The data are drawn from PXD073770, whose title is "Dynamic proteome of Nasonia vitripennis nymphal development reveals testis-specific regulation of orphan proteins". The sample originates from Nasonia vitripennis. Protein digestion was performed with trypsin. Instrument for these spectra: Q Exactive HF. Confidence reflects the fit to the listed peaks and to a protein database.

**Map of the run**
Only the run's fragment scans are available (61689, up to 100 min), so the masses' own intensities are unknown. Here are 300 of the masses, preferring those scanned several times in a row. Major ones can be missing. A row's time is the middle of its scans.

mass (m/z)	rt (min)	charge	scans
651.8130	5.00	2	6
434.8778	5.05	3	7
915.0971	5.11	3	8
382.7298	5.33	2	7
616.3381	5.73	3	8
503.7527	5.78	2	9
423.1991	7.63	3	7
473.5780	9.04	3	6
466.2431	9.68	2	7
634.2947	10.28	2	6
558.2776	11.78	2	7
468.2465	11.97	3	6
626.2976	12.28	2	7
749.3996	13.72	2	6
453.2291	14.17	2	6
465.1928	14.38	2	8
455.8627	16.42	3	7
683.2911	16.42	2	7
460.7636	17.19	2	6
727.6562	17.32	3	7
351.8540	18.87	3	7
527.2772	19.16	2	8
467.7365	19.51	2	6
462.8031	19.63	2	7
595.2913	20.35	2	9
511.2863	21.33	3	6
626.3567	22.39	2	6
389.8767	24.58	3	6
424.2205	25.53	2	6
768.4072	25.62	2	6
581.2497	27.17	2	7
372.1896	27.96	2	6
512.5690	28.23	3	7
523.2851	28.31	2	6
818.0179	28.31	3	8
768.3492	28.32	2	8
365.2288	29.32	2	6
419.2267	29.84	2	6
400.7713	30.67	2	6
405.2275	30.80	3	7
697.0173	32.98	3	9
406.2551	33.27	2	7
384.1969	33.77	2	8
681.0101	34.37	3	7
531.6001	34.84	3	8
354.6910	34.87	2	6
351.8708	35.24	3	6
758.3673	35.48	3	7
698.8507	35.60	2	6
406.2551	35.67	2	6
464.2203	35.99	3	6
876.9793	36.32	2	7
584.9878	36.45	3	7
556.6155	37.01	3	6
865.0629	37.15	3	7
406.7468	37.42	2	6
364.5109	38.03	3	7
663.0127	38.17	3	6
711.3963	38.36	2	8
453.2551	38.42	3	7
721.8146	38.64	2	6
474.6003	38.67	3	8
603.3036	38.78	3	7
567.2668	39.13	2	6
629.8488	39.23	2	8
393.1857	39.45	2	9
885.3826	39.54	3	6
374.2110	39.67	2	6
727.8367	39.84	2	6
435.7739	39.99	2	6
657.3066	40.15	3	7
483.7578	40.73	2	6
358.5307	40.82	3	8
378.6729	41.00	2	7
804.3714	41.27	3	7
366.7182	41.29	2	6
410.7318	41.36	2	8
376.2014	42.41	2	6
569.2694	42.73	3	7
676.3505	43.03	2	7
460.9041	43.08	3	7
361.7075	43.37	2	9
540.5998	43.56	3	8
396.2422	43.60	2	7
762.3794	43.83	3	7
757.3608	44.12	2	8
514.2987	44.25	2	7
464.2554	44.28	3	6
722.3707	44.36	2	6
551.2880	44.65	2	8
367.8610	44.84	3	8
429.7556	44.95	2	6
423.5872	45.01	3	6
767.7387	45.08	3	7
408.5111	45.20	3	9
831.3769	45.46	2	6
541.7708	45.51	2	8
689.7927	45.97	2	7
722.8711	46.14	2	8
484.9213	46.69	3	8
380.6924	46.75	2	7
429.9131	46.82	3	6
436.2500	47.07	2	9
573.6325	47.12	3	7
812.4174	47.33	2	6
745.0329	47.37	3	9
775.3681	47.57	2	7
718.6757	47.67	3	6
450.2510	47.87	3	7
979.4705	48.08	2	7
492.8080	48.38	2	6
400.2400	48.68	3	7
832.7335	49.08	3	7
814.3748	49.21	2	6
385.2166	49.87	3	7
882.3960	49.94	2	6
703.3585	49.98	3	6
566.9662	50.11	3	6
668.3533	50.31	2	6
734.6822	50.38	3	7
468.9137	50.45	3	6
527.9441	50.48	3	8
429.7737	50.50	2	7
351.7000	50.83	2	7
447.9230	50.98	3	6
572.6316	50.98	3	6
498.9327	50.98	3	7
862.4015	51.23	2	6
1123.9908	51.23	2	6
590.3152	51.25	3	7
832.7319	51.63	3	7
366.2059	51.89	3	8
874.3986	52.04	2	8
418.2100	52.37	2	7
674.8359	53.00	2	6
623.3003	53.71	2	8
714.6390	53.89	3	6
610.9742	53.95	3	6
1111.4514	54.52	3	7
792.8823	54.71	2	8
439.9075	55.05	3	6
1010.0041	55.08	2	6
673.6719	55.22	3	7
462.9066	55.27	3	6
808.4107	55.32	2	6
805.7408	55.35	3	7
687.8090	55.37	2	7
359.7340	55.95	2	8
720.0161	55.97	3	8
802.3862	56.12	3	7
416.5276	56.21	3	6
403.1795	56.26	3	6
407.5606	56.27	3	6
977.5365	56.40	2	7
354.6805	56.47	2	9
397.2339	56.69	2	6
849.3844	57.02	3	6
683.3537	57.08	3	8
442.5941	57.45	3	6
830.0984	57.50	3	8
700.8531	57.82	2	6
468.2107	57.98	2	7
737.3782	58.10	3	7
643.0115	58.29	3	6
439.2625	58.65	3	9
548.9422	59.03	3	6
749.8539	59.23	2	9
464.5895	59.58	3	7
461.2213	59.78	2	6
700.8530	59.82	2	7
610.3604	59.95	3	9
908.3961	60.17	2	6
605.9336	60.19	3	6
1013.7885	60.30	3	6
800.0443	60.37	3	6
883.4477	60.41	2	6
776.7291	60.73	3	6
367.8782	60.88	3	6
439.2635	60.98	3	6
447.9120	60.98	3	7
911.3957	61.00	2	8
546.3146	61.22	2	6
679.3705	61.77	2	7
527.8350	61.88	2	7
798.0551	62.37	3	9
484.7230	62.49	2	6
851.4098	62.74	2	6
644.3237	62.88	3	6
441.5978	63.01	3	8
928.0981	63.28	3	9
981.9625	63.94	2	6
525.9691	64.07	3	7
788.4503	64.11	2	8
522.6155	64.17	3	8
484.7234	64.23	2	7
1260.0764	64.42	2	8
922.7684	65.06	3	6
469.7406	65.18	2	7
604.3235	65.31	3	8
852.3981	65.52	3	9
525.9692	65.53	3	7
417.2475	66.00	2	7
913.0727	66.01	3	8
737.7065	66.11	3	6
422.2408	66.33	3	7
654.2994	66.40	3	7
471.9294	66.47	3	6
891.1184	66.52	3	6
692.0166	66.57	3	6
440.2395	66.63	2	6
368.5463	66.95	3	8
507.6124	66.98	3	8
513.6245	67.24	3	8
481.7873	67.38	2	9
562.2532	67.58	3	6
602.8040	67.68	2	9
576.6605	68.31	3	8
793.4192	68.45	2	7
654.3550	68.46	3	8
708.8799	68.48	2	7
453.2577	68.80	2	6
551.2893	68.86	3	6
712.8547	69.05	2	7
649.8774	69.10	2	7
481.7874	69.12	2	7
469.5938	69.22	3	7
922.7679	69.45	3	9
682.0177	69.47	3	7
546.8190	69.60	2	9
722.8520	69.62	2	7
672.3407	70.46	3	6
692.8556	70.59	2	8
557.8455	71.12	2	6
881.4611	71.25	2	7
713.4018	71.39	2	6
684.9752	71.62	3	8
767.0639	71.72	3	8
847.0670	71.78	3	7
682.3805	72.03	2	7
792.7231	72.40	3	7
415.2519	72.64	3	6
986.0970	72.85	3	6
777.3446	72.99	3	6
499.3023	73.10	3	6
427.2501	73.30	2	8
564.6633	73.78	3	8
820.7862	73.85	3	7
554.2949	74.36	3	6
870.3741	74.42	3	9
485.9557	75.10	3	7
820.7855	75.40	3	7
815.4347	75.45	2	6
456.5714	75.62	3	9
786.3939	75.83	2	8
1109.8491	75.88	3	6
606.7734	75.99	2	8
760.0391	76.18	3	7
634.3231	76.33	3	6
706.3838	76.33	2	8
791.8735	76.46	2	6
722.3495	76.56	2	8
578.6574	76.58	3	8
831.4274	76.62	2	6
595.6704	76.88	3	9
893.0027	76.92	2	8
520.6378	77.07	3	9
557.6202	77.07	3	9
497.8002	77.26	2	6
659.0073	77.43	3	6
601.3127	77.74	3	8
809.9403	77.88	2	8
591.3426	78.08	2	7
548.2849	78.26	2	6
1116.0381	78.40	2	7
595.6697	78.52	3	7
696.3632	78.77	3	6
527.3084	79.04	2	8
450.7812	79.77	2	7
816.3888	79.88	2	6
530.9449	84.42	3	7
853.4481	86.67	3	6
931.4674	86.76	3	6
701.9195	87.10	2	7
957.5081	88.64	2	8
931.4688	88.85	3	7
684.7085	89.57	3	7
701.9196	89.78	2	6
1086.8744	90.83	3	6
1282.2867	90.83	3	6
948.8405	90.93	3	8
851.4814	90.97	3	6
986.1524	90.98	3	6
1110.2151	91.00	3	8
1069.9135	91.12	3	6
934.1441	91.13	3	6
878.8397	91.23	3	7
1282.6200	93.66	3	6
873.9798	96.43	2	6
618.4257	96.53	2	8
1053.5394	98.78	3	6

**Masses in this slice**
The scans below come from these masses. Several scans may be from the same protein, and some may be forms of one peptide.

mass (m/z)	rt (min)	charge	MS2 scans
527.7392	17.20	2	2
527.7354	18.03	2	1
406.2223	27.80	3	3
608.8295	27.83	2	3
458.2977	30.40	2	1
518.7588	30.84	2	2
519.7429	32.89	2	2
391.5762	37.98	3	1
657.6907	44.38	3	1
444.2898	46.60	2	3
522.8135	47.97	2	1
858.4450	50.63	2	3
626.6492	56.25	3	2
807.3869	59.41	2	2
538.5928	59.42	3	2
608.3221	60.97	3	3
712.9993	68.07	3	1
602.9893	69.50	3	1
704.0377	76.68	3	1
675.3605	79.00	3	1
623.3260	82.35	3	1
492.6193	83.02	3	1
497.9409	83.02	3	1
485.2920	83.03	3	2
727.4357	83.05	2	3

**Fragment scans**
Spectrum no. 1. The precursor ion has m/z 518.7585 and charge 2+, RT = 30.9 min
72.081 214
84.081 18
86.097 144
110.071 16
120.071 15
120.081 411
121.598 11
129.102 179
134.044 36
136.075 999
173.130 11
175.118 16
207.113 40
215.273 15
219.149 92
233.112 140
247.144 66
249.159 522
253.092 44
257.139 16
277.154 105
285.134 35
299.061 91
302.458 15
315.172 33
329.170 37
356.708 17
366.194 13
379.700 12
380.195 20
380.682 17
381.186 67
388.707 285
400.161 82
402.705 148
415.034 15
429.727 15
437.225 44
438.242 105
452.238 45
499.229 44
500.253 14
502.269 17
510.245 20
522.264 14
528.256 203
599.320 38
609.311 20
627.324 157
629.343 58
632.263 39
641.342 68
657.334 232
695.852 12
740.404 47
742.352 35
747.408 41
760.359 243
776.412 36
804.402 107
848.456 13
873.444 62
Matches:
1. YLKDHFVD (prob. 99%)
Ions assigned:
mz,ion
72.081,Imm-V
84.081,Imm-K-NH3
86.097,Imm-L/I
110.071,Imm-H
120.081,Imm-F
134.044,y1
136.075,Imm-Y
219.149,FV-CO internal
233.112,y2
247.144,FV internal
249.159,a2
253.092,DH internal
257.139,HF-CO internal
277.154,b2
285.134,HF internal
329.170,b5++
380.682,y6++
381.186,KDH internal
400.161,DHF internal
402.705,b6++
437.225,y7++
452.238,b7++
499.229,y4-H2O
502.269,b4-H2O
510.245,precursor-NH3++
528.256,KDHF internal
632.263,y5
657.334,b5
742.352,y6-H2O
760.359,y6
804.402,b6
873.444,y7

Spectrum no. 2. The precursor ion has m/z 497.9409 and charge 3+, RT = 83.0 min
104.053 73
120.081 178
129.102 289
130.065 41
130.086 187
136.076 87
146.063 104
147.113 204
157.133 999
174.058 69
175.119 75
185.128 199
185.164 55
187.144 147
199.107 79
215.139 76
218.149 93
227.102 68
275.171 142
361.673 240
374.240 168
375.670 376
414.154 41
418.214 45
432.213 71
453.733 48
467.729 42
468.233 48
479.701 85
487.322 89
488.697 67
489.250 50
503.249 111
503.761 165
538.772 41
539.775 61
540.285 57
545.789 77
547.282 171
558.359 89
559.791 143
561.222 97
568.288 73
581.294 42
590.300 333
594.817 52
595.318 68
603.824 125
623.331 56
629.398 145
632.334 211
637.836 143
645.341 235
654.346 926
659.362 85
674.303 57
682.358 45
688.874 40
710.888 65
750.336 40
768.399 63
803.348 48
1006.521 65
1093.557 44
Matches:
1. AITLSPELAALVGAK, carrying a calcium ion in place of two protons (+37.947 Da) at an undetermined site (prob. 90%)
Ions assigned:
mz,ion
129.102,y1-H2O
130.086,y1-NH3
147.113,y1
157.133,a2
185.128,b2
187.144,IT-CO internal
215.139,IT internal
218.149,y2
275.171,y3
374.240,y4
487.322,y5
503.761,y10++
538.772,y11-NH3++
547.282,y11++
558.359,y6
594.817,y12-H2O++
595.318,y12-NH3++
603.824,y12++
629.398,y7
645.341,y13-H2O++
654.346,y13++
710.888,y14++
750.336,b7
1006.521,y10
1093.557,y11

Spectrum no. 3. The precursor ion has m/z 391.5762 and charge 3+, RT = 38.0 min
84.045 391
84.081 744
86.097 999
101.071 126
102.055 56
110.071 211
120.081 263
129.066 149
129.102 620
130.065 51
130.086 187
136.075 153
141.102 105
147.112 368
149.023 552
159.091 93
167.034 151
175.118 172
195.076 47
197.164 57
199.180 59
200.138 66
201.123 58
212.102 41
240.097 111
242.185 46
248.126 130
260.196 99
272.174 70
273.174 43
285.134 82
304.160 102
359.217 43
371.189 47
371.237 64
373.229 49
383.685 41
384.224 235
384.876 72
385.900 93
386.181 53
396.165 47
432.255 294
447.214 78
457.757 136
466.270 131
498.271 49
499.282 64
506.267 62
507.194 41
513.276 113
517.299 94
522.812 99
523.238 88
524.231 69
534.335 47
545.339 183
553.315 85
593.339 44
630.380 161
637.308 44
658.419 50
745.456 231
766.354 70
Matches:
1. KLWSIIKER (prob. 99%)
Ions assigned:
mz,ion
84.045,Imm-E-H2O
84.081,Imm-K-NH3
86.097,Imm-L/I
102.055,Imm-E
159.091,Imm-W
175.118,y1
242.185,b2
273.174,y4++
304.160,y2
371.237,b6++
373.229,y6++
385.900,precursor-NH3+++
432.255,y3
457.757,y7-NH3++
466.270,y7++
498.271,b4-NH3
522.812,y8++
545.339,y4
658.419,y5
745.456,y6

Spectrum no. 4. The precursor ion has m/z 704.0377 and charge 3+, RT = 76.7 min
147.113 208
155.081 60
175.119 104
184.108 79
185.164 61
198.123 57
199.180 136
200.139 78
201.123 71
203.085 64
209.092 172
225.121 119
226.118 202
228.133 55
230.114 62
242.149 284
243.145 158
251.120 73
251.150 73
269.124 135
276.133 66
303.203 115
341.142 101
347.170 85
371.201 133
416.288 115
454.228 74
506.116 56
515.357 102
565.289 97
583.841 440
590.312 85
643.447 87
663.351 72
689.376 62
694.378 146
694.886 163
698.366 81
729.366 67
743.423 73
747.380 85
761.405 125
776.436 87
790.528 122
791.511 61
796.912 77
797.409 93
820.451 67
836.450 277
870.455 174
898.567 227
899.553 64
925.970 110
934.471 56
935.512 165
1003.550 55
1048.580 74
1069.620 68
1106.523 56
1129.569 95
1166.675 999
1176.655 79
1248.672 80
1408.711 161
Matches:
1. NKQFAIC[Carbamidomethyl]DDDLFKVIGVK (prob. 99%)
Ions assigned:
mz,ion
147.113,y1
226.118,b2-NH3
243.145,b2
303.203,y3
347.170,QFA internal
371.201,b3
416.288,y4
506.116,C[Carbamidomethyl]DDD internal
515.357,y5
643.447,y6
698.366,precursor-NH3+++
761.405,y13++
790.528,y7
796.912,y14++
797.409,y14++ iso1
870.455,y15++
925.970,y16-NH3++
934.471,y16++
1248.672,y11
1408.711,y12

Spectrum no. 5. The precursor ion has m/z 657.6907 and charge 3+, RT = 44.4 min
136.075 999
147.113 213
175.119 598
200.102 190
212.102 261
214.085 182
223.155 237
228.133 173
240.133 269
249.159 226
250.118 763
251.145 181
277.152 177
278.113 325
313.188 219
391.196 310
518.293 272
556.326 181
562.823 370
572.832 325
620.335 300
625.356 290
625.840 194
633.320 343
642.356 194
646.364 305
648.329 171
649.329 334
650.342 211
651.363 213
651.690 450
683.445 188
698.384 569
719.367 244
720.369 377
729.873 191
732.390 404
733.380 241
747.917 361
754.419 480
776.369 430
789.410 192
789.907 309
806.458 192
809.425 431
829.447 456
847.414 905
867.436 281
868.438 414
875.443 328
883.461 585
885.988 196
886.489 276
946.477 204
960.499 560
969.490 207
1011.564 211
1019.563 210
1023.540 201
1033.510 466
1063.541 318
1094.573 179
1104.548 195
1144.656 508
Matches:
1. VRQQIEEKLDVDLTER (prob. 98%)
Ions assigned:
mz,ion
175.119,y1
518.293,y4
562.823,b9++
620.335,b10++
633.320,y5
651.690,precursor-H2O+++
732.390,y6
754.419,b6
847.414,y7
883.461,b7
960.499,y8
1011.564,b8

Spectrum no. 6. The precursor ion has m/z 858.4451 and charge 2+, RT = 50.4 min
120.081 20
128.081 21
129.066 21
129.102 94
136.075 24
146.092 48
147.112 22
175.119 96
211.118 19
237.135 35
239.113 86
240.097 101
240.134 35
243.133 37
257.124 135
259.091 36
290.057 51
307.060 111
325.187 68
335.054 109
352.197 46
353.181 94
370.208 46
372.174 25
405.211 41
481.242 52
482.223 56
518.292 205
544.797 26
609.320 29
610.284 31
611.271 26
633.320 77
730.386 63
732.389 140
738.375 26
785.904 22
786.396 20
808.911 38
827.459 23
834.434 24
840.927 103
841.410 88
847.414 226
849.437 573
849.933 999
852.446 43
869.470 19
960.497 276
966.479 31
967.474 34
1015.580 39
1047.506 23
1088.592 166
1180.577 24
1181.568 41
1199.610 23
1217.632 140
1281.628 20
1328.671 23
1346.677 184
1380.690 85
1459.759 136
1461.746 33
Compared with scan 5, the neutral mass is about 255.17 Da lighter. Shared peaks include that scan's y1, y4, y5, y6, y7 and y8.
Matches:
1. QQIEEKLDVDLTER (prob. 99%)
Ions assigned:
mz,ion
175.119,y1
239.113,b2-H2O
240.097,b2-NH3
243.133,IE internal
257.124,b2
259.091,EE internal
352.197,b3-H2O
353.181,b3-NH3
370.208,b3
372.174,IEE internal
405.211,y3
481.242,b4-H2O
482.223,b4-NH3
518.292,y4
544.797,y9++
609.320,y10++
610.284,b5-H2O
611.271,b5-NH3
633.320,y5
730.386,y12++
732.389,y6
738.375,b6-H2O
785.904,y13-NH3++
847.414,y7
849.437,precursor-H2O++
849.933,precursor-NH3++
852.446,b7-NH3
869.470,b7
960.497,y8
966.479,b8-H2O
967.474,b8-NH3
1088.592,y9
1180.577,b10-H2O
1181.568,b10-NH3
1217.632,y10
1328.671,y11-H2O
1346.677,y11
1459.759,y12

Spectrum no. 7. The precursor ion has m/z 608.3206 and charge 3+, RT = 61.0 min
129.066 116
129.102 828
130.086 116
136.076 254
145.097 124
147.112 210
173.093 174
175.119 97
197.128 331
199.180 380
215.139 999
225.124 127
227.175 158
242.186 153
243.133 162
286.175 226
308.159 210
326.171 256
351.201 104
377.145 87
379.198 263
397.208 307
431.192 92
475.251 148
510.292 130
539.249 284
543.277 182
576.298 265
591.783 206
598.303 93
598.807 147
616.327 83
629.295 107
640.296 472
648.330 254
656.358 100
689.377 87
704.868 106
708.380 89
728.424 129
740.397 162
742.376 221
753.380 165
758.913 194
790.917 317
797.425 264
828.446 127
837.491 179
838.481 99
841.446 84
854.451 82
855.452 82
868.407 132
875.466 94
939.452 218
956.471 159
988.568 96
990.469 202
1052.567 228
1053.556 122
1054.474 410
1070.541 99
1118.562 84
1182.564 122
Matches:
1. EITAILKDADLTSM[Oxidation]SAK (prob. 99%)
Ions assigned:
mz,ion
129.102,y1-H2O
130.086,y1-NH3
145.097,TA-CO internal
147.112,y1
173.093,TA internal
199.180,IL-CO internal
215.139,a2
225.124,b2-H2O
227.175,IL internal
242.186,LK internal
243.133,b2
286.175,ITA internal
326.171,b3-H2O
397.208,b4-H2O
475.251,y5-CH4SO
510.292,b5-H2O
539.249,y5
576.298,y6-CH4SO
591.783,y11++
616.327,y12-CH4SO++
640.296,y6
648.330,y12++
689.377,y7-CH4SO
704.868,y13++
740.397,y14++
753.380,y7
758.913,y15-CH4SO++
790.917,y15++
868.407,y8
939.452,y9
990.469,y10-CH4SO
1052.567,b10-H2O
1053.556,b10-NH3
1054.474,y10
1118.562,y11-CH4SO
1182.564,y11

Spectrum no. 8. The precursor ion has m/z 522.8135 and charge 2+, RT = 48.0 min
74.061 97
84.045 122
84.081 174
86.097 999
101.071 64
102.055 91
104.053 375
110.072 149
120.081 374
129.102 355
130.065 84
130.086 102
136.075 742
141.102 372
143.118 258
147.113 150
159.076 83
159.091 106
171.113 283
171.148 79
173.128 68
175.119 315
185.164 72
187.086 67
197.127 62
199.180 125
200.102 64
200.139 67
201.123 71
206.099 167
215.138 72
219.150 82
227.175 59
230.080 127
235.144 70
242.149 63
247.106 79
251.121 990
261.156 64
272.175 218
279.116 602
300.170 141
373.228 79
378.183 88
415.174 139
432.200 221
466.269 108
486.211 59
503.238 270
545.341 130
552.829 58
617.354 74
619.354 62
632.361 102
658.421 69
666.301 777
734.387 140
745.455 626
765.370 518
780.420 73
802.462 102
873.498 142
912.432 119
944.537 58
Against scan 3, the neutral mass is about 128.09 Da lighter. Shared peaks include scan 3's y1, y4, y5, y6, y6++ and y7++.
Matches:
1. LWSIIKER (prob. 99%)
Ions assigned:
mz,ion
84.045,Imm-E-H2O
84.081,Imm-K-NH3
86.097,Imm-L/I
102.055,Imm-E
159.091,Imm-W
175.119,y1
272.175,a2
300.170,b2
373.228,y6++
466.269,y7++
545.341,y4
658.421,y5
745.455,y6
Probably mixed in: MFVYAPC[Carbamidomethyl]R (2+, m/z 522.24): b2 279.116, b3 378.183, y3 432.200, y4 503.238, y5 666.301, y6 765.370, y7 912.432

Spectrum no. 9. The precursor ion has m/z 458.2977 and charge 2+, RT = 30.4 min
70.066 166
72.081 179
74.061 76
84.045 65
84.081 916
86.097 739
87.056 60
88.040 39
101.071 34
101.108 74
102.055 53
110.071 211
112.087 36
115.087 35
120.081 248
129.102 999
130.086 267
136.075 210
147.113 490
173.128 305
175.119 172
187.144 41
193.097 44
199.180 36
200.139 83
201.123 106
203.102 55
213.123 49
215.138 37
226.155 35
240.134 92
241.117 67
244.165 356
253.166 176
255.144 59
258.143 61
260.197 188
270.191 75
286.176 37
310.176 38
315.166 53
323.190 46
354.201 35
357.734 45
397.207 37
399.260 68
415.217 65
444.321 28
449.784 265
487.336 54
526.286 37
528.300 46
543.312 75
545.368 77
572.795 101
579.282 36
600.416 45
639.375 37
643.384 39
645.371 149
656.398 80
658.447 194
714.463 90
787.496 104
Matches:
1. KEITAILK (prob. 99%)
Ions assigned:
mz,ion
74.061,Imm-T
84.045,Imm-E-H2O
84.081,Imm-K-NH3
86.097,Imm-L/I
101.108,a1
102.055,Imm-E
129.102,y1-H2O
130.086,y1-NH3
147.113,y1
240.134,b2-H2O
241.117,b2-NH3
258.143,b2
260.197,y2
286.176,ITA internal
354.201,b3-NH3
399.260,ITAI internal
415.217,EITA internal
444.321,y4
449.784,precursor-NH3++
526.286,b5-NH3
543.312,b5
545.368,y5
639.375,b6-NH3
656.398,b6
658.447,y6
787.496,y7

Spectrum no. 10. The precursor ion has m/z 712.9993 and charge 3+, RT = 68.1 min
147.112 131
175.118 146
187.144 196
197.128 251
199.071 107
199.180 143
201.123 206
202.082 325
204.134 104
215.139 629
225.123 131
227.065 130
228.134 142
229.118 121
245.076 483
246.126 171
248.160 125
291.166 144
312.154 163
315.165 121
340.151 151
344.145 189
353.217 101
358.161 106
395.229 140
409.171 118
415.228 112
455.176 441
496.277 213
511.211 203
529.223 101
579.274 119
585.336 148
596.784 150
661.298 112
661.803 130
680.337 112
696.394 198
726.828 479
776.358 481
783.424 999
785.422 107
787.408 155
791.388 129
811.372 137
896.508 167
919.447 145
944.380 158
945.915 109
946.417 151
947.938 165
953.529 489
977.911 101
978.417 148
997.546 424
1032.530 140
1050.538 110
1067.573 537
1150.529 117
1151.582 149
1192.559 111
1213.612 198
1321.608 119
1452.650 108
Matches:
1. EIDDLVMEC[Carbamidomethyl]LQEKQDSGK (prob. 99%)
Ions assigned:
mz,ion
147.112,y1
204.134,y2
215.139,a2
225.123,b2-H2O
291.166,y3
340.151,b3-H2O
344.145,IDD internal
358.161,b3
455.176,b4-H2O
596.784,y10++
661.298,y11++
661.803,y11++ iso1
726.828,y12++
776.358,y13++
791.388,y7
919.447,y8
947.938,y16++
1032.530,y9
1192.559,y10
1321.608,y11
1452.650,y12
Probably mixed in: EDINGISSLTFTK (2+, m/z 712.87): b2 245.076, y2 248.160, y3 395.229, y4 496.277, b5 529.223, y6 696.394, y7 783.424, y8 896.508, y9 953.529, y10 1067.573

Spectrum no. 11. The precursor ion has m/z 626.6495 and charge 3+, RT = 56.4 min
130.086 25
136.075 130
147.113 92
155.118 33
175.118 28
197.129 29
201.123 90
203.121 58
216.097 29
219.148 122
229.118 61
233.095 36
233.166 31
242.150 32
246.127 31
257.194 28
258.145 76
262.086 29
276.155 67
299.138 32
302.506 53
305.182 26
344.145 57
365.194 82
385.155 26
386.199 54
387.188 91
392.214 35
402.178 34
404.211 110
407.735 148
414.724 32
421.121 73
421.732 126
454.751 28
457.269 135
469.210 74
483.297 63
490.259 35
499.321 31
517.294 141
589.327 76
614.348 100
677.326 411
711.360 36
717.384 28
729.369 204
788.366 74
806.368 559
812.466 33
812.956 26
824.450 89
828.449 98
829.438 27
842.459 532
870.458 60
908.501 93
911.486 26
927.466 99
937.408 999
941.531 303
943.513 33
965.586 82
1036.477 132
Matches:
1. KKEIDDLVMEC[Carbamidomethyl]LQEK (prob. 99%)
Ions assigned:
mz,ion
130.086,y1-NH3
147.113,y1
201.123,ID-CO internal
229.118,ID internal
242.150,LQ internal
257.194,b2
258.145,y2-H2O
276.155,y2
344.145,IDD internal
365.194,b6++
386.199,y3-H2O
387.188,y3-NH3
402.178,C[Carbamidomethyl]LQ internal
404.211,y3
421.121,MEC[Carbamidomethyl] internal
421.732,b7++
469.210,y7++
499.321,b4
517.294,y4
614.348,b5
677.326,y5
711.360,b6-H2O
729.369,b6
788.366,y6-H2O
806.368,y6
824.450,b7-H2O
842.459,b7
937.408,y7
941.531,b8
1036.477,y8

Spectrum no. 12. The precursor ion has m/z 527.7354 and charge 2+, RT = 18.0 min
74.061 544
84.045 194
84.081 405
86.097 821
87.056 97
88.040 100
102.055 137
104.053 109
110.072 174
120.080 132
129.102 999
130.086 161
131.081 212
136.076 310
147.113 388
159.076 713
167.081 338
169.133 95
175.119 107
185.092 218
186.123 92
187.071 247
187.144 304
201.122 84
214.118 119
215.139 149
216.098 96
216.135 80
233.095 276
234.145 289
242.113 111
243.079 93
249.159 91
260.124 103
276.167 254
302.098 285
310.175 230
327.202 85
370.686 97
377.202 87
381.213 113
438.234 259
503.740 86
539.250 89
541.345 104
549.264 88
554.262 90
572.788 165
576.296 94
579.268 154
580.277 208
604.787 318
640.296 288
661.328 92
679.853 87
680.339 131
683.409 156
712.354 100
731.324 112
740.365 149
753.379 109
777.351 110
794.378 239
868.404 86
Matches:
1. EMNNQGFSK (prob. 90%)
Ions assigned:
mz,ion
84.045,Imm-E-H2O
84.081,Imm-K-NH3
87.056,Imm-N
102.055,a1
104.053,Imm-M
120.080,Imm-F
129.102,y1-H2O
130.086,y1-NH3
147.113,y1
216.135,y2-H2O
233.095,a2
234.145,y2
243.079,b2-H2O
381.213,y3
438.234,y4
549.264,y5-NH3
680.339,y6
777.351,y7-NH3
794.378,y7
Probably mixed in: DADLTSM[Oxidation]SAK (2+, m/z 527.74): b2 187.071, b3 302.098, y5 539.250, y6 640.296, y7 753.379, y8 868.404

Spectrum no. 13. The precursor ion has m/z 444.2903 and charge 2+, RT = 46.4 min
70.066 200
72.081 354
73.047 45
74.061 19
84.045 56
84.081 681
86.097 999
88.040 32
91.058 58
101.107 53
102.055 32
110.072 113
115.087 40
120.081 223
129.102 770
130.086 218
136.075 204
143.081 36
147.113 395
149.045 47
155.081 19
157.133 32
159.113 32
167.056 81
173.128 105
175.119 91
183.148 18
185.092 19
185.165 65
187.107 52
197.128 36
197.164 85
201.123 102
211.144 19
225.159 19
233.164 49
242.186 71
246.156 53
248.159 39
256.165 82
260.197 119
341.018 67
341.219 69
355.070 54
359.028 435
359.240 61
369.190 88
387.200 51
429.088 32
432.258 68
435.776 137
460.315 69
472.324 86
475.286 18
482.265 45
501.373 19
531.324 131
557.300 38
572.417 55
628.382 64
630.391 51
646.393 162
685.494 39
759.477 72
Relative to scan 3, this peptide measures about 285.14 Da lighter. The peaks in common include that scan's b2. Moved by the same mass: that scan's y3 to 147.113 (y1 here), y4 to 260.197 (y2 here), y6 to 460.315 (y4 here).
Matches:
1. KLWSIIK (prob. 99%)
Ions assigned:
mz,ion
84.081,Imm-K-NH3
86.097,Imm-L/I
101.107,a1
129.102,y1-H2O
130.086,y1-NH3
147.113,y1
225.159,b2-NH3
242.186,b2
260.197,y2
369.190,LWS-H2O internal
387.200,LWS internal
435.776,precursor-NH3++
460.315,y4
628.382,b5
646.393,y5
759.477,y6

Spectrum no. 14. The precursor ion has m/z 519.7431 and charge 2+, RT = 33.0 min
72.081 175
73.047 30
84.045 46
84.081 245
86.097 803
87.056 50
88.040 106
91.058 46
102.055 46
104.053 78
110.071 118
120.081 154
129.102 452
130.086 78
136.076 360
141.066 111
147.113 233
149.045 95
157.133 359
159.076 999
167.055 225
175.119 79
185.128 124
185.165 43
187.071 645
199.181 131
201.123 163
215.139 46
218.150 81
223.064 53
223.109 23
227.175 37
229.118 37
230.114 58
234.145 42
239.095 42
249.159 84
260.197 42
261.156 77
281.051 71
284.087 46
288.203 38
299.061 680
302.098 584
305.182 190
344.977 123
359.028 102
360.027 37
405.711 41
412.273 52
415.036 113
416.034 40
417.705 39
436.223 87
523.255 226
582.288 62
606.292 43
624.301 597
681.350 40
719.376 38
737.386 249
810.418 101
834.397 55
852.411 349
Matches:
1. DADLTSMSAK (prob. 99%)
Ions assigned:
mz,ion
84.081,Imm-K-NH3
86.097,Imm-L/I
88.040,a1
104.053,Imm-M
129.102,y1-H2O
130.086,y1-NH3
147.113,y1
159.076,a2
187.071,b2
201.123,y2-NH3
215.139,LT internal
218.150,y2
229.118,DL internal
284.087,b3-H2O
302.098,b3
305.182,y3
417.705,y8-H2O++
436.223,y4
523.255,y5
606.292,y6-H2O
624.301,y6
719.376,y7-H2O
737.386,y7
834.397,y8-H2O
852.411,y8

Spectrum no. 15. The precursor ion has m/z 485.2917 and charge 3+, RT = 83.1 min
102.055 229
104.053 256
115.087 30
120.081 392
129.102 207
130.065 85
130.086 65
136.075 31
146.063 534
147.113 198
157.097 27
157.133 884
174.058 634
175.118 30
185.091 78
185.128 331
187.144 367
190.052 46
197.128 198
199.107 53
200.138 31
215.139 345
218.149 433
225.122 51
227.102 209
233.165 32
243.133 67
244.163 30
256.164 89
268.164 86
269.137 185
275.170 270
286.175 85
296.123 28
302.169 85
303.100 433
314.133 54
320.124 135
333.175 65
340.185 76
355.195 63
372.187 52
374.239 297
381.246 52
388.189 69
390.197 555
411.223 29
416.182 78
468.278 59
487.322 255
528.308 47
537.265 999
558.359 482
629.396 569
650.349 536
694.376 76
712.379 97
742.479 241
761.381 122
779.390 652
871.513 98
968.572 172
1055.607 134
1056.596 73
Compared with scan 2, this peptide measures about 37.95 Da lighter. The peaks in common include scan 2's b2, y1, y2, y3, y4, y5, y6 and y7. Shifted by that mass, divided by the ion's charge: that scan's b7 to 712.379, y10 to 968.572, y11 to 1055.607, y11++ to 528.308.
Matches:
1. AITLSPELAALVGAK (prob. 99%)
Ions assigned:
mz,ion
102.055,Imm-E
129.102,y1-H2O
130.086,y1-NH3
147.113,y1
157.133,a2
185.128,b2
200.138,y2-H2O
218.149,y2
244.163,y5++
256.164,LAA internal
268.164,b3-H2O
275.170,y3
286.175,b3
296.123,SPE-H2O internal
302.169,TLS internal
314.133,SPE internal
340.185,PEL internal
374.239,y4
381.246,b4-H2O
411.223,PELA internal
468.278,b5-H2O
487.322,y5
528.308,y11++
558.359,y6
629.396,y7
694.376,b7-H2O
712.379,b7
742.479,y8
871.513,y9
968.572,y10
1055.607,y11

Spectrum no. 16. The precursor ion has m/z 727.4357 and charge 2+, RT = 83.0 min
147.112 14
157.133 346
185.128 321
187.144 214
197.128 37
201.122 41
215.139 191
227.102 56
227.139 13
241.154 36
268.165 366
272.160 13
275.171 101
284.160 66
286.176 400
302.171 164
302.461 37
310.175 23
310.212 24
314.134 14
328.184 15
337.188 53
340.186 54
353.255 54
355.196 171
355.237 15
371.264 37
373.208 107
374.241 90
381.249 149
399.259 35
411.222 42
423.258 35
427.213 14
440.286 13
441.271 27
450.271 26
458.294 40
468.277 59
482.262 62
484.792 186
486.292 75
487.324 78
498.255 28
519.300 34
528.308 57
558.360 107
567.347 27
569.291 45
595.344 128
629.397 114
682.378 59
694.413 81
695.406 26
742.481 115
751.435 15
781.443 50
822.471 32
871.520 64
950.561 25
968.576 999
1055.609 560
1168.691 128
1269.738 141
Same neutral mass as scan 15, in a different charge state and at about the same time. Shared peaks include scan 15's y5, y6, y7, y8, y9, y10, y11 and y11++.
Matches:
1. AITLSPELAALVGAK (prob. 99%)
Ions assigned:
mz,ion
147.112,y1
157.133,a2
185.128,b2
187.144,IT-CO internal
197.128,IT-H2O internal
201.122,y2-NH3
215.139,IT internal
227.102,PE internal
268.165,b3-H2O
275.171,y3
284.160,TLS-H2O internal
286.176,b3
302.171,TLS internal
314.134,SPE internal
340.186,PEL internal
371.264,a4
374.241,y4
381.249,b4-H2O
399.259,b4
411.222,PELA internal
458.294,a5
468.277,b5-H2O
482.262,PELAA internal
484.792,y10++
486.292,b5
487.324,y5
519.300,y11-H2O++
528.308,y11++
558.360,y6
595.344,PELAAL internal
629.397,y7
742.481,y8
871.520,y9
950.561,y10-H2O
968.576,y10
1055.609,y11
1168.691,y12
1269.738,y13

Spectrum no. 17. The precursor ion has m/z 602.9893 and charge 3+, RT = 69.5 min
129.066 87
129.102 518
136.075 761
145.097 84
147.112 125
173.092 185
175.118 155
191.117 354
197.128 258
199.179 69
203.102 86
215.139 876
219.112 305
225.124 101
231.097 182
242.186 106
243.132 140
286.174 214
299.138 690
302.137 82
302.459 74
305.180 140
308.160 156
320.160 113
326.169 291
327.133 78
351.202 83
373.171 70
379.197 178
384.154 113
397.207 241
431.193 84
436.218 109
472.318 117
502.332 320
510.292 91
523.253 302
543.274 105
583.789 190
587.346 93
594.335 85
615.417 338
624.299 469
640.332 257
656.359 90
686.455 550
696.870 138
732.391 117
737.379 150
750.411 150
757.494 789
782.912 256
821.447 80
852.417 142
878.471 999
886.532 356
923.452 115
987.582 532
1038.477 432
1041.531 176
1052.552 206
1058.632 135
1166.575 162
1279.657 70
Compared with scan 7, the neutral mass is about 15.99 Da lighter. Recurring here: scan 7's b2 and y1. Shifted by that mass: scan 7's y5 to 523.253, y6 to 624.299, y7 to 737.379, y8 to 852.417, y9 to 923.452.
Matches:
1. EITAILKDADLTSMSAK (prob. 99%)
Ions assigned:
mz,ion
129.102,y1-H2O
147.112,y1
215.139,a2
225.124,b2-H2O
243.132,b2
286.174,ITA internal
305.180,y3
326.169,b3-H2O
397.207,b4-H2O
436.218,y4
510.292,b5-H2O
523.253,y5
583.789,y11++
624.299,y6
640.332,y12++
696.870,y13++
732.391,y14++
737.379,y7
782.912,y15++
852.417,y8
923.452,y9
1038.477,y10
1052.552,b10-H2O
1166.575,y11
1279.657,y12
Probably mixed in: FATEAAITILR (2+, m/z 603.35): y1 175.118, b2 219.112, b3 320.160, y4 502.332, y5 615.417, y6 686.455, y7 757.494, y8 886.532, y9 987.582

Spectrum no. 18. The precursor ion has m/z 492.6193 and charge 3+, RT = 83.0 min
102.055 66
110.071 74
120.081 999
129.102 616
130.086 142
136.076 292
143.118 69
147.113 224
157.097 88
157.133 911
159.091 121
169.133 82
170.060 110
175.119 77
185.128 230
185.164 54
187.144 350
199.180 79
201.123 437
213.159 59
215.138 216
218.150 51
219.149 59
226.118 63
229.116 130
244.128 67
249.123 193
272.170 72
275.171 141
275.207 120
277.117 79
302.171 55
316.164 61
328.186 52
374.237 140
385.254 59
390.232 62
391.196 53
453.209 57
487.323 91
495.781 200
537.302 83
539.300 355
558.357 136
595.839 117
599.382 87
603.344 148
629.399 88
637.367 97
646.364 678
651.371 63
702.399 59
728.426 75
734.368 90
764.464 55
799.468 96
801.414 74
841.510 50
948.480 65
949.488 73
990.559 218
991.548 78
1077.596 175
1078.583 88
Compared with scan 16, the neutral mass is about 21.98 Da heavier. Shared peaks include scan 16's b2, y1, y3, y4, y5, y6 and y7. Shifted by that mass, divided by the ion's charge: scan 16's y10 to 990.559, y10++ to 495.781, y11 to 1077.596, y11++ to 539.300.
Matches:
1. AITLSPELAALVGAK and a sodium ion in place of a proton (+21.982 Da), position not fixed by the fragments (prob. 90%)
Ions assigned:
mz,ion
129.102,y1-H2O
130.086,y1-NH3
147.113,y1
157.097,VG internal
157.133,a2
185.128,b2
185.164,LV-CO internal
187.144,IT-CO internal
201.123,y2-NH3
213.159,LV internal
215.138,IT internal
218.150,y2
275.171,y3
302.171,TLS internal
374.237,y4
487.323,y5
495.781,y10++
539.300,y11++
558.357,y6
595.839,y12++
629.399,y7
646.364,y13++
734.368,b7
990.559,y10
1077.596,y11

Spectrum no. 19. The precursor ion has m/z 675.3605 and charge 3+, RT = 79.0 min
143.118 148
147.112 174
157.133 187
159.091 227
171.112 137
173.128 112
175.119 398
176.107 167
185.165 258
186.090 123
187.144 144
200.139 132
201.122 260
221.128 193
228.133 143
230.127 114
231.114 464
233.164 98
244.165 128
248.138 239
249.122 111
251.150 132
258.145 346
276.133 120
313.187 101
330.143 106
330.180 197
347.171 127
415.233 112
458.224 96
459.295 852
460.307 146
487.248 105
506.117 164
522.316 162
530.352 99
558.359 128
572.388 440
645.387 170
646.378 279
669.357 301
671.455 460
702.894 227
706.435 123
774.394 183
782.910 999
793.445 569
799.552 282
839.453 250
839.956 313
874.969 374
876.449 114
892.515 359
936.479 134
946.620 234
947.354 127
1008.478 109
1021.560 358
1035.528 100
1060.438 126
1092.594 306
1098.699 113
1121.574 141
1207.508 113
Matches:
1. QFAIC[Carbamidomethyl]DDDLFKVIGVKR (prob. 99%)
Ions assigned:
mz,ion
143.118,IG-CO internal
171.112,IG internal
175.119,y1
248.138,a2
276.133,b2
330.143,b3-NH3
347.171,b3
459.295,y4
506.117,C[Carbamidomethyl]DDD internal
530.352,y9++
572.388,y5
645.387,y11++
669.357,precursor-H2O+++
671.455,y6
702.894,y12++
782.910,y13++
799.552,y7
839.453,y14++
839.956,y14++ iso1
874.969,y15++
946.620,y8
947.354,b8-H2O
1060.438,b9-H2O
1207.508,b10-H2O

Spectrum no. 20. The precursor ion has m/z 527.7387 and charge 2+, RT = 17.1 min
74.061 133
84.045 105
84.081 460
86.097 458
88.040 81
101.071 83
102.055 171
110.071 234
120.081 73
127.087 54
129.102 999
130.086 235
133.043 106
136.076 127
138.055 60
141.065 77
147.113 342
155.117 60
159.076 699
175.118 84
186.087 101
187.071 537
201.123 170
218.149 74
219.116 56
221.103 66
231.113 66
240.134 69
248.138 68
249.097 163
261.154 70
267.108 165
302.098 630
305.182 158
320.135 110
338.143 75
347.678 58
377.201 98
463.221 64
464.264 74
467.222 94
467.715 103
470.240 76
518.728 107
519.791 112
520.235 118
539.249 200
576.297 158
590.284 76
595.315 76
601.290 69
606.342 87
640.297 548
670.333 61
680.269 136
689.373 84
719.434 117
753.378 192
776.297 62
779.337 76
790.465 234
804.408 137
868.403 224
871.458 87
Relative to scan 14, this peptide measures about 15.99 Da heavier. Shared peaks include scan 14's b2, b3, y1, y2 and y3. Moved by the same mass: that scan's y5 to 539.249, y6 to 640.297, y7 to 753.378, y8 to 868.403.
Matches:
1. DADLTSM[Oxidation]SAK (prob. 99%)
Ions assigned:
mz,ion
74.061,Imm-T
84.081,Imm-K-NH3
86.097,Imm-L/I
88.040,a1
129.102,y1-H2O
130.086,y1-NH3
147.113,y1
159.076,a2
187.071,b2
201.123,y2-NH3
218.149,y2
302.098,b3
305.182,y3
539.249,y5
576.297,y6-CH4SO
640.297,y6
753.378,y7
804.408,y8-CH4SO
868.403,y8

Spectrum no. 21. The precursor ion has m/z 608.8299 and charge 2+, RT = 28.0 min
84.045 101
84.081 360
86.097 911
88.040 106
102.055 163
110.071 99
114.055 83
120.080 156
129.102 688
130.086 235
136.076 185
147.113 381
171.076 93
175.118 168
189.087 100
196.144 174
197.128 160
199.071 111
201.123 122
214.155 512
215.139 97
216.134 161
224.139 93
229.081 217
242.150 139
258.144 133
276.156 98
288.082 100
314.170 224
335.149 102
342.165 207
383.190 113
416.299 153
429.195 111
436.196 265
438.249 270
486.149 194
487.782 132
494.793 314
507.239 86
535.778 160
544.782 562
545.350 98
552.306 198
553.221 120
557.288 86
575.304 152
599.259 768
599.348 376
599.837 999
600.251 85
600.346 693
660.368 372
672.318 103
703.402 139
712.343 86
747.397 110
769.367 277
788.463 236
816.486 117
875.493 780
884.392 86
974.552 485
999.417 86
Matches:
1. [Acetyl]-ADISKDELRK (prob. 99%)
Ions assigned:
mz,ion
84.045,Imm-E-H2O
84.081,Imm-K-NH3
86.097,Imm-L/I
88.040,Imm-D
102.055,Imm-E
114.055,b1
129.102,y1-H2O
130.086,y1-NH3
147.113,y1
229.081,b2
314.170,a3
342.165,b3
416.299,y3
429.195,b4
438.249,y7++
494.793,y8++
535.778,b9++
552.306,y9++
557.288,b5
660.368,y5
672.318,b6
788.463,y6
875.493,y7
Probably mixed in: QISALKAEVEK (2+, m/z 608.35): b2 242.150, y2 276.156, y5 575.304, y6 703.402, y7 816.486, y9 974.552

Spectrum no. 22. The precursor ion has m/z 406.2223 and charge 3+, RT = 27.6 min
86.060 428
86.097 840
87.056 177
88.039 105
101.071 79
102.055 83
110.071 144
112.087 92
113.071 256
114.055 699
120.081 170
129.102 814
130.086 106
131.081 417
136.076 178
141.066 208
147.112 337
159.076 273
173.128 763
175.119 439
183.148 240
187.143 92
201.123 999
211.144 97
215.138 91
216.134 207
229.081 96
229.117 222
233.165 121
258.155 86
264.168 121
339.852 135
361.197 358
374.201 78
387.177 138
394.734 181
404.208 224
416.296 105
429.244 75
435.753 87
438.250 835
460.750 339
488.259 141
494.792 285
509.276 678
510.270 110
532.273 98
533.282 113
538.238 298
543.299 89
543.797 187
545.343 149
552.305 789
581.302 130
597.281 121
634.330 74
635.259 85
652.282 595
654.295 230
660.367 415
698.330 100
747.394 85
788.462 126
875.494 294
The same neutral mass as scan 21, at another charge and at about the same time. Recurring here: scan 21's y1, y3, y5, y6, y7, y7++, y8++ and y9++.
Matches:
1. [Acetyl]-ADISKDELRK (prob. 99%)
Ions assigned:
mz,ion
86.060,a1
86.097,Imm-L/I
88.039,Imm-D
102.055,Imm-E
112.087,Imm-R-NH3
114.055,b1
129.102,y1-H2O
130.086,y1-NH3
147.112,y1
229.081,b2
264.168,y4-H2O++
394.734,y6++
416.296,y3
429.244,y7-H2O++
438.250,y7++
494.792,y8++
543.299,y9-H2O++
543.797,y9-NH3++
545.343,y4
552.305,y9++
660.367,y5
788.462,y6
875.494,y7

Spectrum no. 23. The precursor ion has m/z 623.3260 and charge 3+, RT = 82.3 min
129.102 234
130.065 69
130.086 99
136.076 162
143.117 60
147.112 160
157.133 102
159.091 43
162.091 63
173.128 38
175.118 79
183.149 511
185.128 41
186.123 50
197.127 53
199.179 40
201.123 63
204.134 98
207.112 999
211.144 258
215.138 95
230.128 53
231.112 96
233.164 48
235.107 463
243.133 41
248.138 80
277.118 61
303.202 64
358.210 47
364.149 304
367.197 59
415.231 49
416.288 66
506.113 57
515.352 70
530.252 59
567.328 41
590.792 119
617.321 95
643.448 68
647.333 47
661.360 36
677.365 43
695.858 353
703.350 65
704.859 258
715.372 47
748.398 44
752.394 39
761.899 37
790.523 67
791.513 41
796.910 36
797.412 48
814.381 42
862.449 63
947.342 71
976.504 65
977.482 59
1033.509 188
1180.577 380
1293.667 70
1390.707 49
Against scan 19, the neutral mass is about 156.10 Da lighter. Shifted by that mass, divided by the ion's charge: scan 19's y5 to 416.288 (y4 here), y6 to 515.352 (y5 here), y7 to 643.448 (y6 here), y8 to 790.523 (y7 here), y11++ to 567.328 (y10++ here).
Matches:
1. QFAIC[Carbamidomethyl]DDDLFKVIGVK (prob. 98%)
Ions assigned:
mz,ion
129.102,y1-H2O
130.086,y1-NH3
147.112,y1
248.138,a2
303.202,y3
416.288,y4
506.113,C[Carbamidomethyl]DDD internal
515.352,y5
567.328,y10++
617.321,precursor-H2O+++
643.448,y6
695.858,y12-H2O++
704.859,y12++
752.394,y13-H2O++
790.523,y7
796.910,y14++
797.412,y14++ iso1
947.342,b8-H2O
1390.707,y12-H2O

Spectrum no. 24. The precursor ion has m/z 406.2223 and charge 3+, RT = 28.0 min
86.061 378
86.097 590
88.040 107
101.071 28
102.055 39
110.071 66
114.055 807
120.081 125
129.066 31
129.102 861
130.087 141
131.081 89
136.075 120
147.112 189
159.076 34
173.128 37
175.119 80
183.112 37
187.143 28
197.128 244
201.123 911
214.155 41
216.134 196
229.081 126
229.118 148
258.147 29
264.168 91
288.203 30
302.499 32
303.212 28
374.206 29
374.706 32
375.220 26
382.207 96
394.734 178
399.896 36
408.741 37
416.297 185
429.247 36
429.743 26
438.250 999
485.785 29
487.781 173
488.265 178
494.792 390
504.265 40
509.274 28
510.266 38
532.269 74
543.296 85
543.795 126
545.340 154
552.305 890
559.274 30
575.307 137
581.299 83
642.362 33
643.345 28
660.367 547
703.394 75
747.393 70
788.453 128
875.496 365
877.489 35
Same precursor as scan 22 and at about the same time. Shared peaks include that scan's y3, y4, y5, y6++, y7, y7++, y8++ and y9++.
Matches:
1. [Acetyl]-ADISKDELRK (prob. 99%)
Ions assigned:
mz,ion
86.061,a1
86.097,Imm-L/I
88.040,Imm-D
102.055,Imm-E
114.055,b1
129.102,y1-H2O
130.087,y1-NH3
147.112,y1
173.128,IS-CO internal
183.112,IS-H2O internal
201.123,IS internal
216.134,SK internal
229.081,b2
229.118,DI internal
264.168,y4-H2O++
303.212,y2
394.734,y6++
416.297,y3
429.247,y7-H2O++
438.250,y7++
485.785,y8-H2O++
494.792,y8++
543.296,y9-H2O++
543.795,y9-NH3++
545.340,y4
552.305,y9++
642.362,y5-H2O
643.345,y5-NH3
660.367,y5
875.496,y7

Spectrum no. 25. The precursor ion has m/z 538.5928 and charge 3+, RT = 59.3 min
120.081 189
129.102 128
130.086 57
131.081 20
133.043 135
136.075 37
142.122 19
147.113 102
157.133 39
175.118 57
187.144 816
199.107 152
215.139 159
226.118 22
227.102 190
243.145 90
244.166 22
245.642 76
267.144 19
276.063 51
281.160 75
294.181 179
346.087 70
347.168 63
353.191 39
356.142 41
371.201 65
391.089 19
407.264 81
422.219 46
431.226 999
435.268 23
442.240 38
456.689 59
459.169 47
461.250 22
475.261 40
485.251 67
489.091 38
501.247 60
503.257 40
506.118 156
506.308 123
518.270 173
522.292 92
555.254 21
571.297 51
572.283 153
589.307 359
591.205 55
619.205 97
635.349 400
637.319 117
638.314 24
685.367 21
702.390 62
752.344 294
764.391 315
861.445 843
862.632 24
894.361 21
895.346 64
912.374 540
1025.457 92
Relative to scan 4, the neutral mass is about 496.33 Da lighter. Recurring here: scan 4's b2, b3 and y1. Moved by the same mass: that scan's y11 to 752.344 (y6 here), y12 to 912.374 (y7 here).
Matches:
1. NKQFAIC[Carbamidomethyl]DDDLFK (prob. 99%)
Ions assigned:
mz,ion
120.081,Imm-F
129.102,y1-H2O
130.086,y1-NH3
133.043,Imm-C(cam)
147.113,y1
226.118,b2-NH3
243.145,b2
294.181,y2
346.087,DDD internal
347.168,QFA internal
353.191,b3-H2O
371.201,b3
391.089,C[Carbamidomethyl]DD internal
407.264,y3
456.689,y7++
459.169,DDDL internal
501.247,b4-NH3
506.118,C[Carbamidomethyl]DDD internal
518.270,b4
522.292,y4
571.297,b5-H2O
572.283,b5-NH3
589.307,b5
637.319,y5
685.367,b6-NH3
702.390,b6
752.344,y6
894.361,y7-H2O
895.346,y7-NH3
912.374,y7
1025.457,y8
Probably mixed in: TIPEEAFLR (2+, m/z 538.29): y1 175.118, b2 215.139, y3 435.268, y4 506.308, y5 635.349, y6 764.391, y7 861.445

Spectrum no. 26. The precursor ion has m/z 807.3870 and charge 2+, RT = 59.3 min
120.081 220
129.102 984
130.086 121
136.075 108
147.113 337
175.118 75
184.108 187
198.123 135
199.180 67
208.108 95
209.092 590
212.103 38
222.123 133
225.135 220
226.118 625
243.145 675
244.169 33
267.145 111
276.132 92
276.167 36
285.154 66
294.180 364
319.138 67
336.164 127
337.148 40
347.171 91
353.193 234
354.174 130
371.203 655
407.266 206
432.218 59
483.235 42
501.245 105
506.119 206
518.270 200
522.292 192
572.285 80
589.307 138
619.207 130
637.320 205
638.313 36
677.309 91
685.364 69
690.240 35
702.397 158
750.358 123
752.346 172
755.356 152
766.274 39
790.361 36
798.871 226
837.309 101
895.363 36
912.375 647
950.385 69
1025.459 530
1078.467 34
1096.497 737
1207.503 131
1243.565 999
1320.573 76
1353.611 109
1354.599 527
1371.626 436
Same neutral mass as scan 25, in a different charge state and at about the same time. Recurring here: that scan's y1, y2, y3, y4, y5, y6, y7 and y8.
Matches:
1. NKQFAIC[Carbamidomethyl]DDDLFK (prob. 99%)
Ions assigned:
mz,ion
120.081,Imm-F
129.102,y1-H2O
130.086,y1-NH3
147.113,y1
225.135,b2-H2O
226.118,b2-NH3
243.145,b2
276.132,QF internal
294.180,y2
347.171,QFA internal
353.193,b3-H2O
354.174,b3-NH3
371.203,b3
407.266,y3
501.245,b4-NH3
506.119,C[Carbamidomethyl]DDD internal
518.270,b4
522.292,y4
572.285,b5-NH3
589.307,b5
637.320,y5
677.309,y11-H2O++
685.364,b6-NH3
702.397,b6
750.358,y12++
752.346,y6
798.871,precursor-NH3++
912.375,y7
1025.459,y8
1096.497,y9
1207.503,b10
1243.565,y10
1353.611,y11-H2O
1354.599,y11-NH3
1371.626,y11

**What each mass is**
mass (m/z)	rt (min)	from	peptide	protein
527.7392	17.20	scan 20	DADLTSM[Oxidation]SAK	Upstream activation factor subunit spp27 (A0A7M7GD48)
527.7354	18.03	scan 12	EMNNQGFSK	-
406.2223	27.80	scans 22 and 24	[Acetyl]-ADISKDELRK	Upstream activation factor subunit spp27 (A0A7M7GD48)
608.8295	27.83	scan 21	[Acetyl]-ADISKDELRK	Upstream activation factor subunit spp27 (A0A7M7GD48)
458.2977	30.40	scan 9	KEITAILK	Upstream activation factor subunit spp27 (A0A7M7GD48)
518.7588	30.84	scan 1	YLKDHFVD	Upstream activation factor subunit spp27 (A0A7M7GD48)
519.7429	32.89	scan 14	DADLTSMSAK	Upstream activation factor subunit spp27 (A0A7M7GD48)
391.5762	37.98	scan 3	KLWSIIKER	Upstream activation factor subunit spp27 (A0A7M7GD48)
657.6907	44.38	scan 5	VRQQIEEKLDVDLTER	Upstream activation factor subunit spp27 (A0A7M7GD48)
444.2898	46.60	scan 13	KLWSIIK	Upstream activation factor subunit spp27 (A0A7M7GD48)
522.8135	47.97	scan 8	LWSIIKER	Upstream activation factor subunit spp27 (A0A7M7GD48)
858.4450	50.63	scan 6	QQIEEKLDVDLTER	Upstream activation factor subunit spp27 (A0A7M7GD48)
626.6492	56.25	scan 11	KKEIDDLVMEC[Carbamidomethyl]LQEK	Upstream activation factor subunit spp27 (A0A7M7GD48)
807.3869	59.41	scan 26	NKQFAIC[Carbamidomethyl]DDDLFK	Upstream activation factor subunit spp27 (A0A7M7GD48)
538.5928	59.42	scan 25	NKQFAIC[Carbamidomethyl]DDDLFK	Upstream activation factor subunit spp27 (A0A7M7GD48)
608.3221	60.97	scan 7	EITAILKDADLTSM[Oxidation]SAK	Upstream activation factor subunit spp27 (A0A7M7GD48)
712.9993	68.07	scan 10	EIDDLVMEC[Carbamidomethyl]LQEKQDSGK	Upstream activation factor subunit spp27 (A0A7M7GD48)
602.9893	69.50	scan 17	EITAILKDADLTSMSAK	Upstream activation factor subunit spp27 (A0A7M7GD48)
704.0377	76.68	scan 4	NKQFAIC[Carbamidomethyl]DDDLFKVIGVK	Upstream activation factor subunit spp27 (A0A7M7GD48)
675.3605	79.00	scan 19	QFAIC[Carbamidomethyl]DDDLFKVIGVKR	Upstream activation factor subunit spp27 (A0A7M7GD48)
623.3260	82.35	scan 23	QFAIC[Carbamidomethyl]DDDLFKVIGVK	Upstream activation factor subunit spp27 (A0A7M7GD48)
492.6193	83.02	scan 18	AITLSPELAALVGAK + a sodium ion in place of a proton (+21.982 Da) (site open)	Upstream activation factor subunit spp27 (A0A7M7GD48)
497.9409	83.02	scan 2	AITLSPELAALVGAK and a calcium ion in place of two protons (+37.947 Da), position not fixed by the fragments	Upstream activation factor subunit spp27 (A0A7M7GD48)
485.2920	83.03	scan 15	AITLSPELAALVGAK	Upstream activation factor subunit spp27 (A0A7M7GD48)
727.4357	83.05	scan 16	AITLSPELAALVGAK	Upstream activation factor subunit spp27 (A0A7M7GD48)

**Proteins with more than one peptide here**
- Scans 1, 2, 3, 4, 5, 6, 7, 8, 9, 10, 11, 13, 14, 15, 16, 17, 18, 19, 20, 21, 22, 23, 24, 25 and 26: 17 peptides of Upstream activation factor subunit spp27 (A0A7M7GD48). These scans cover residues 2-28, 30-65, 192-206, 216-224, 231-249 and 258-265 of its 265 residues.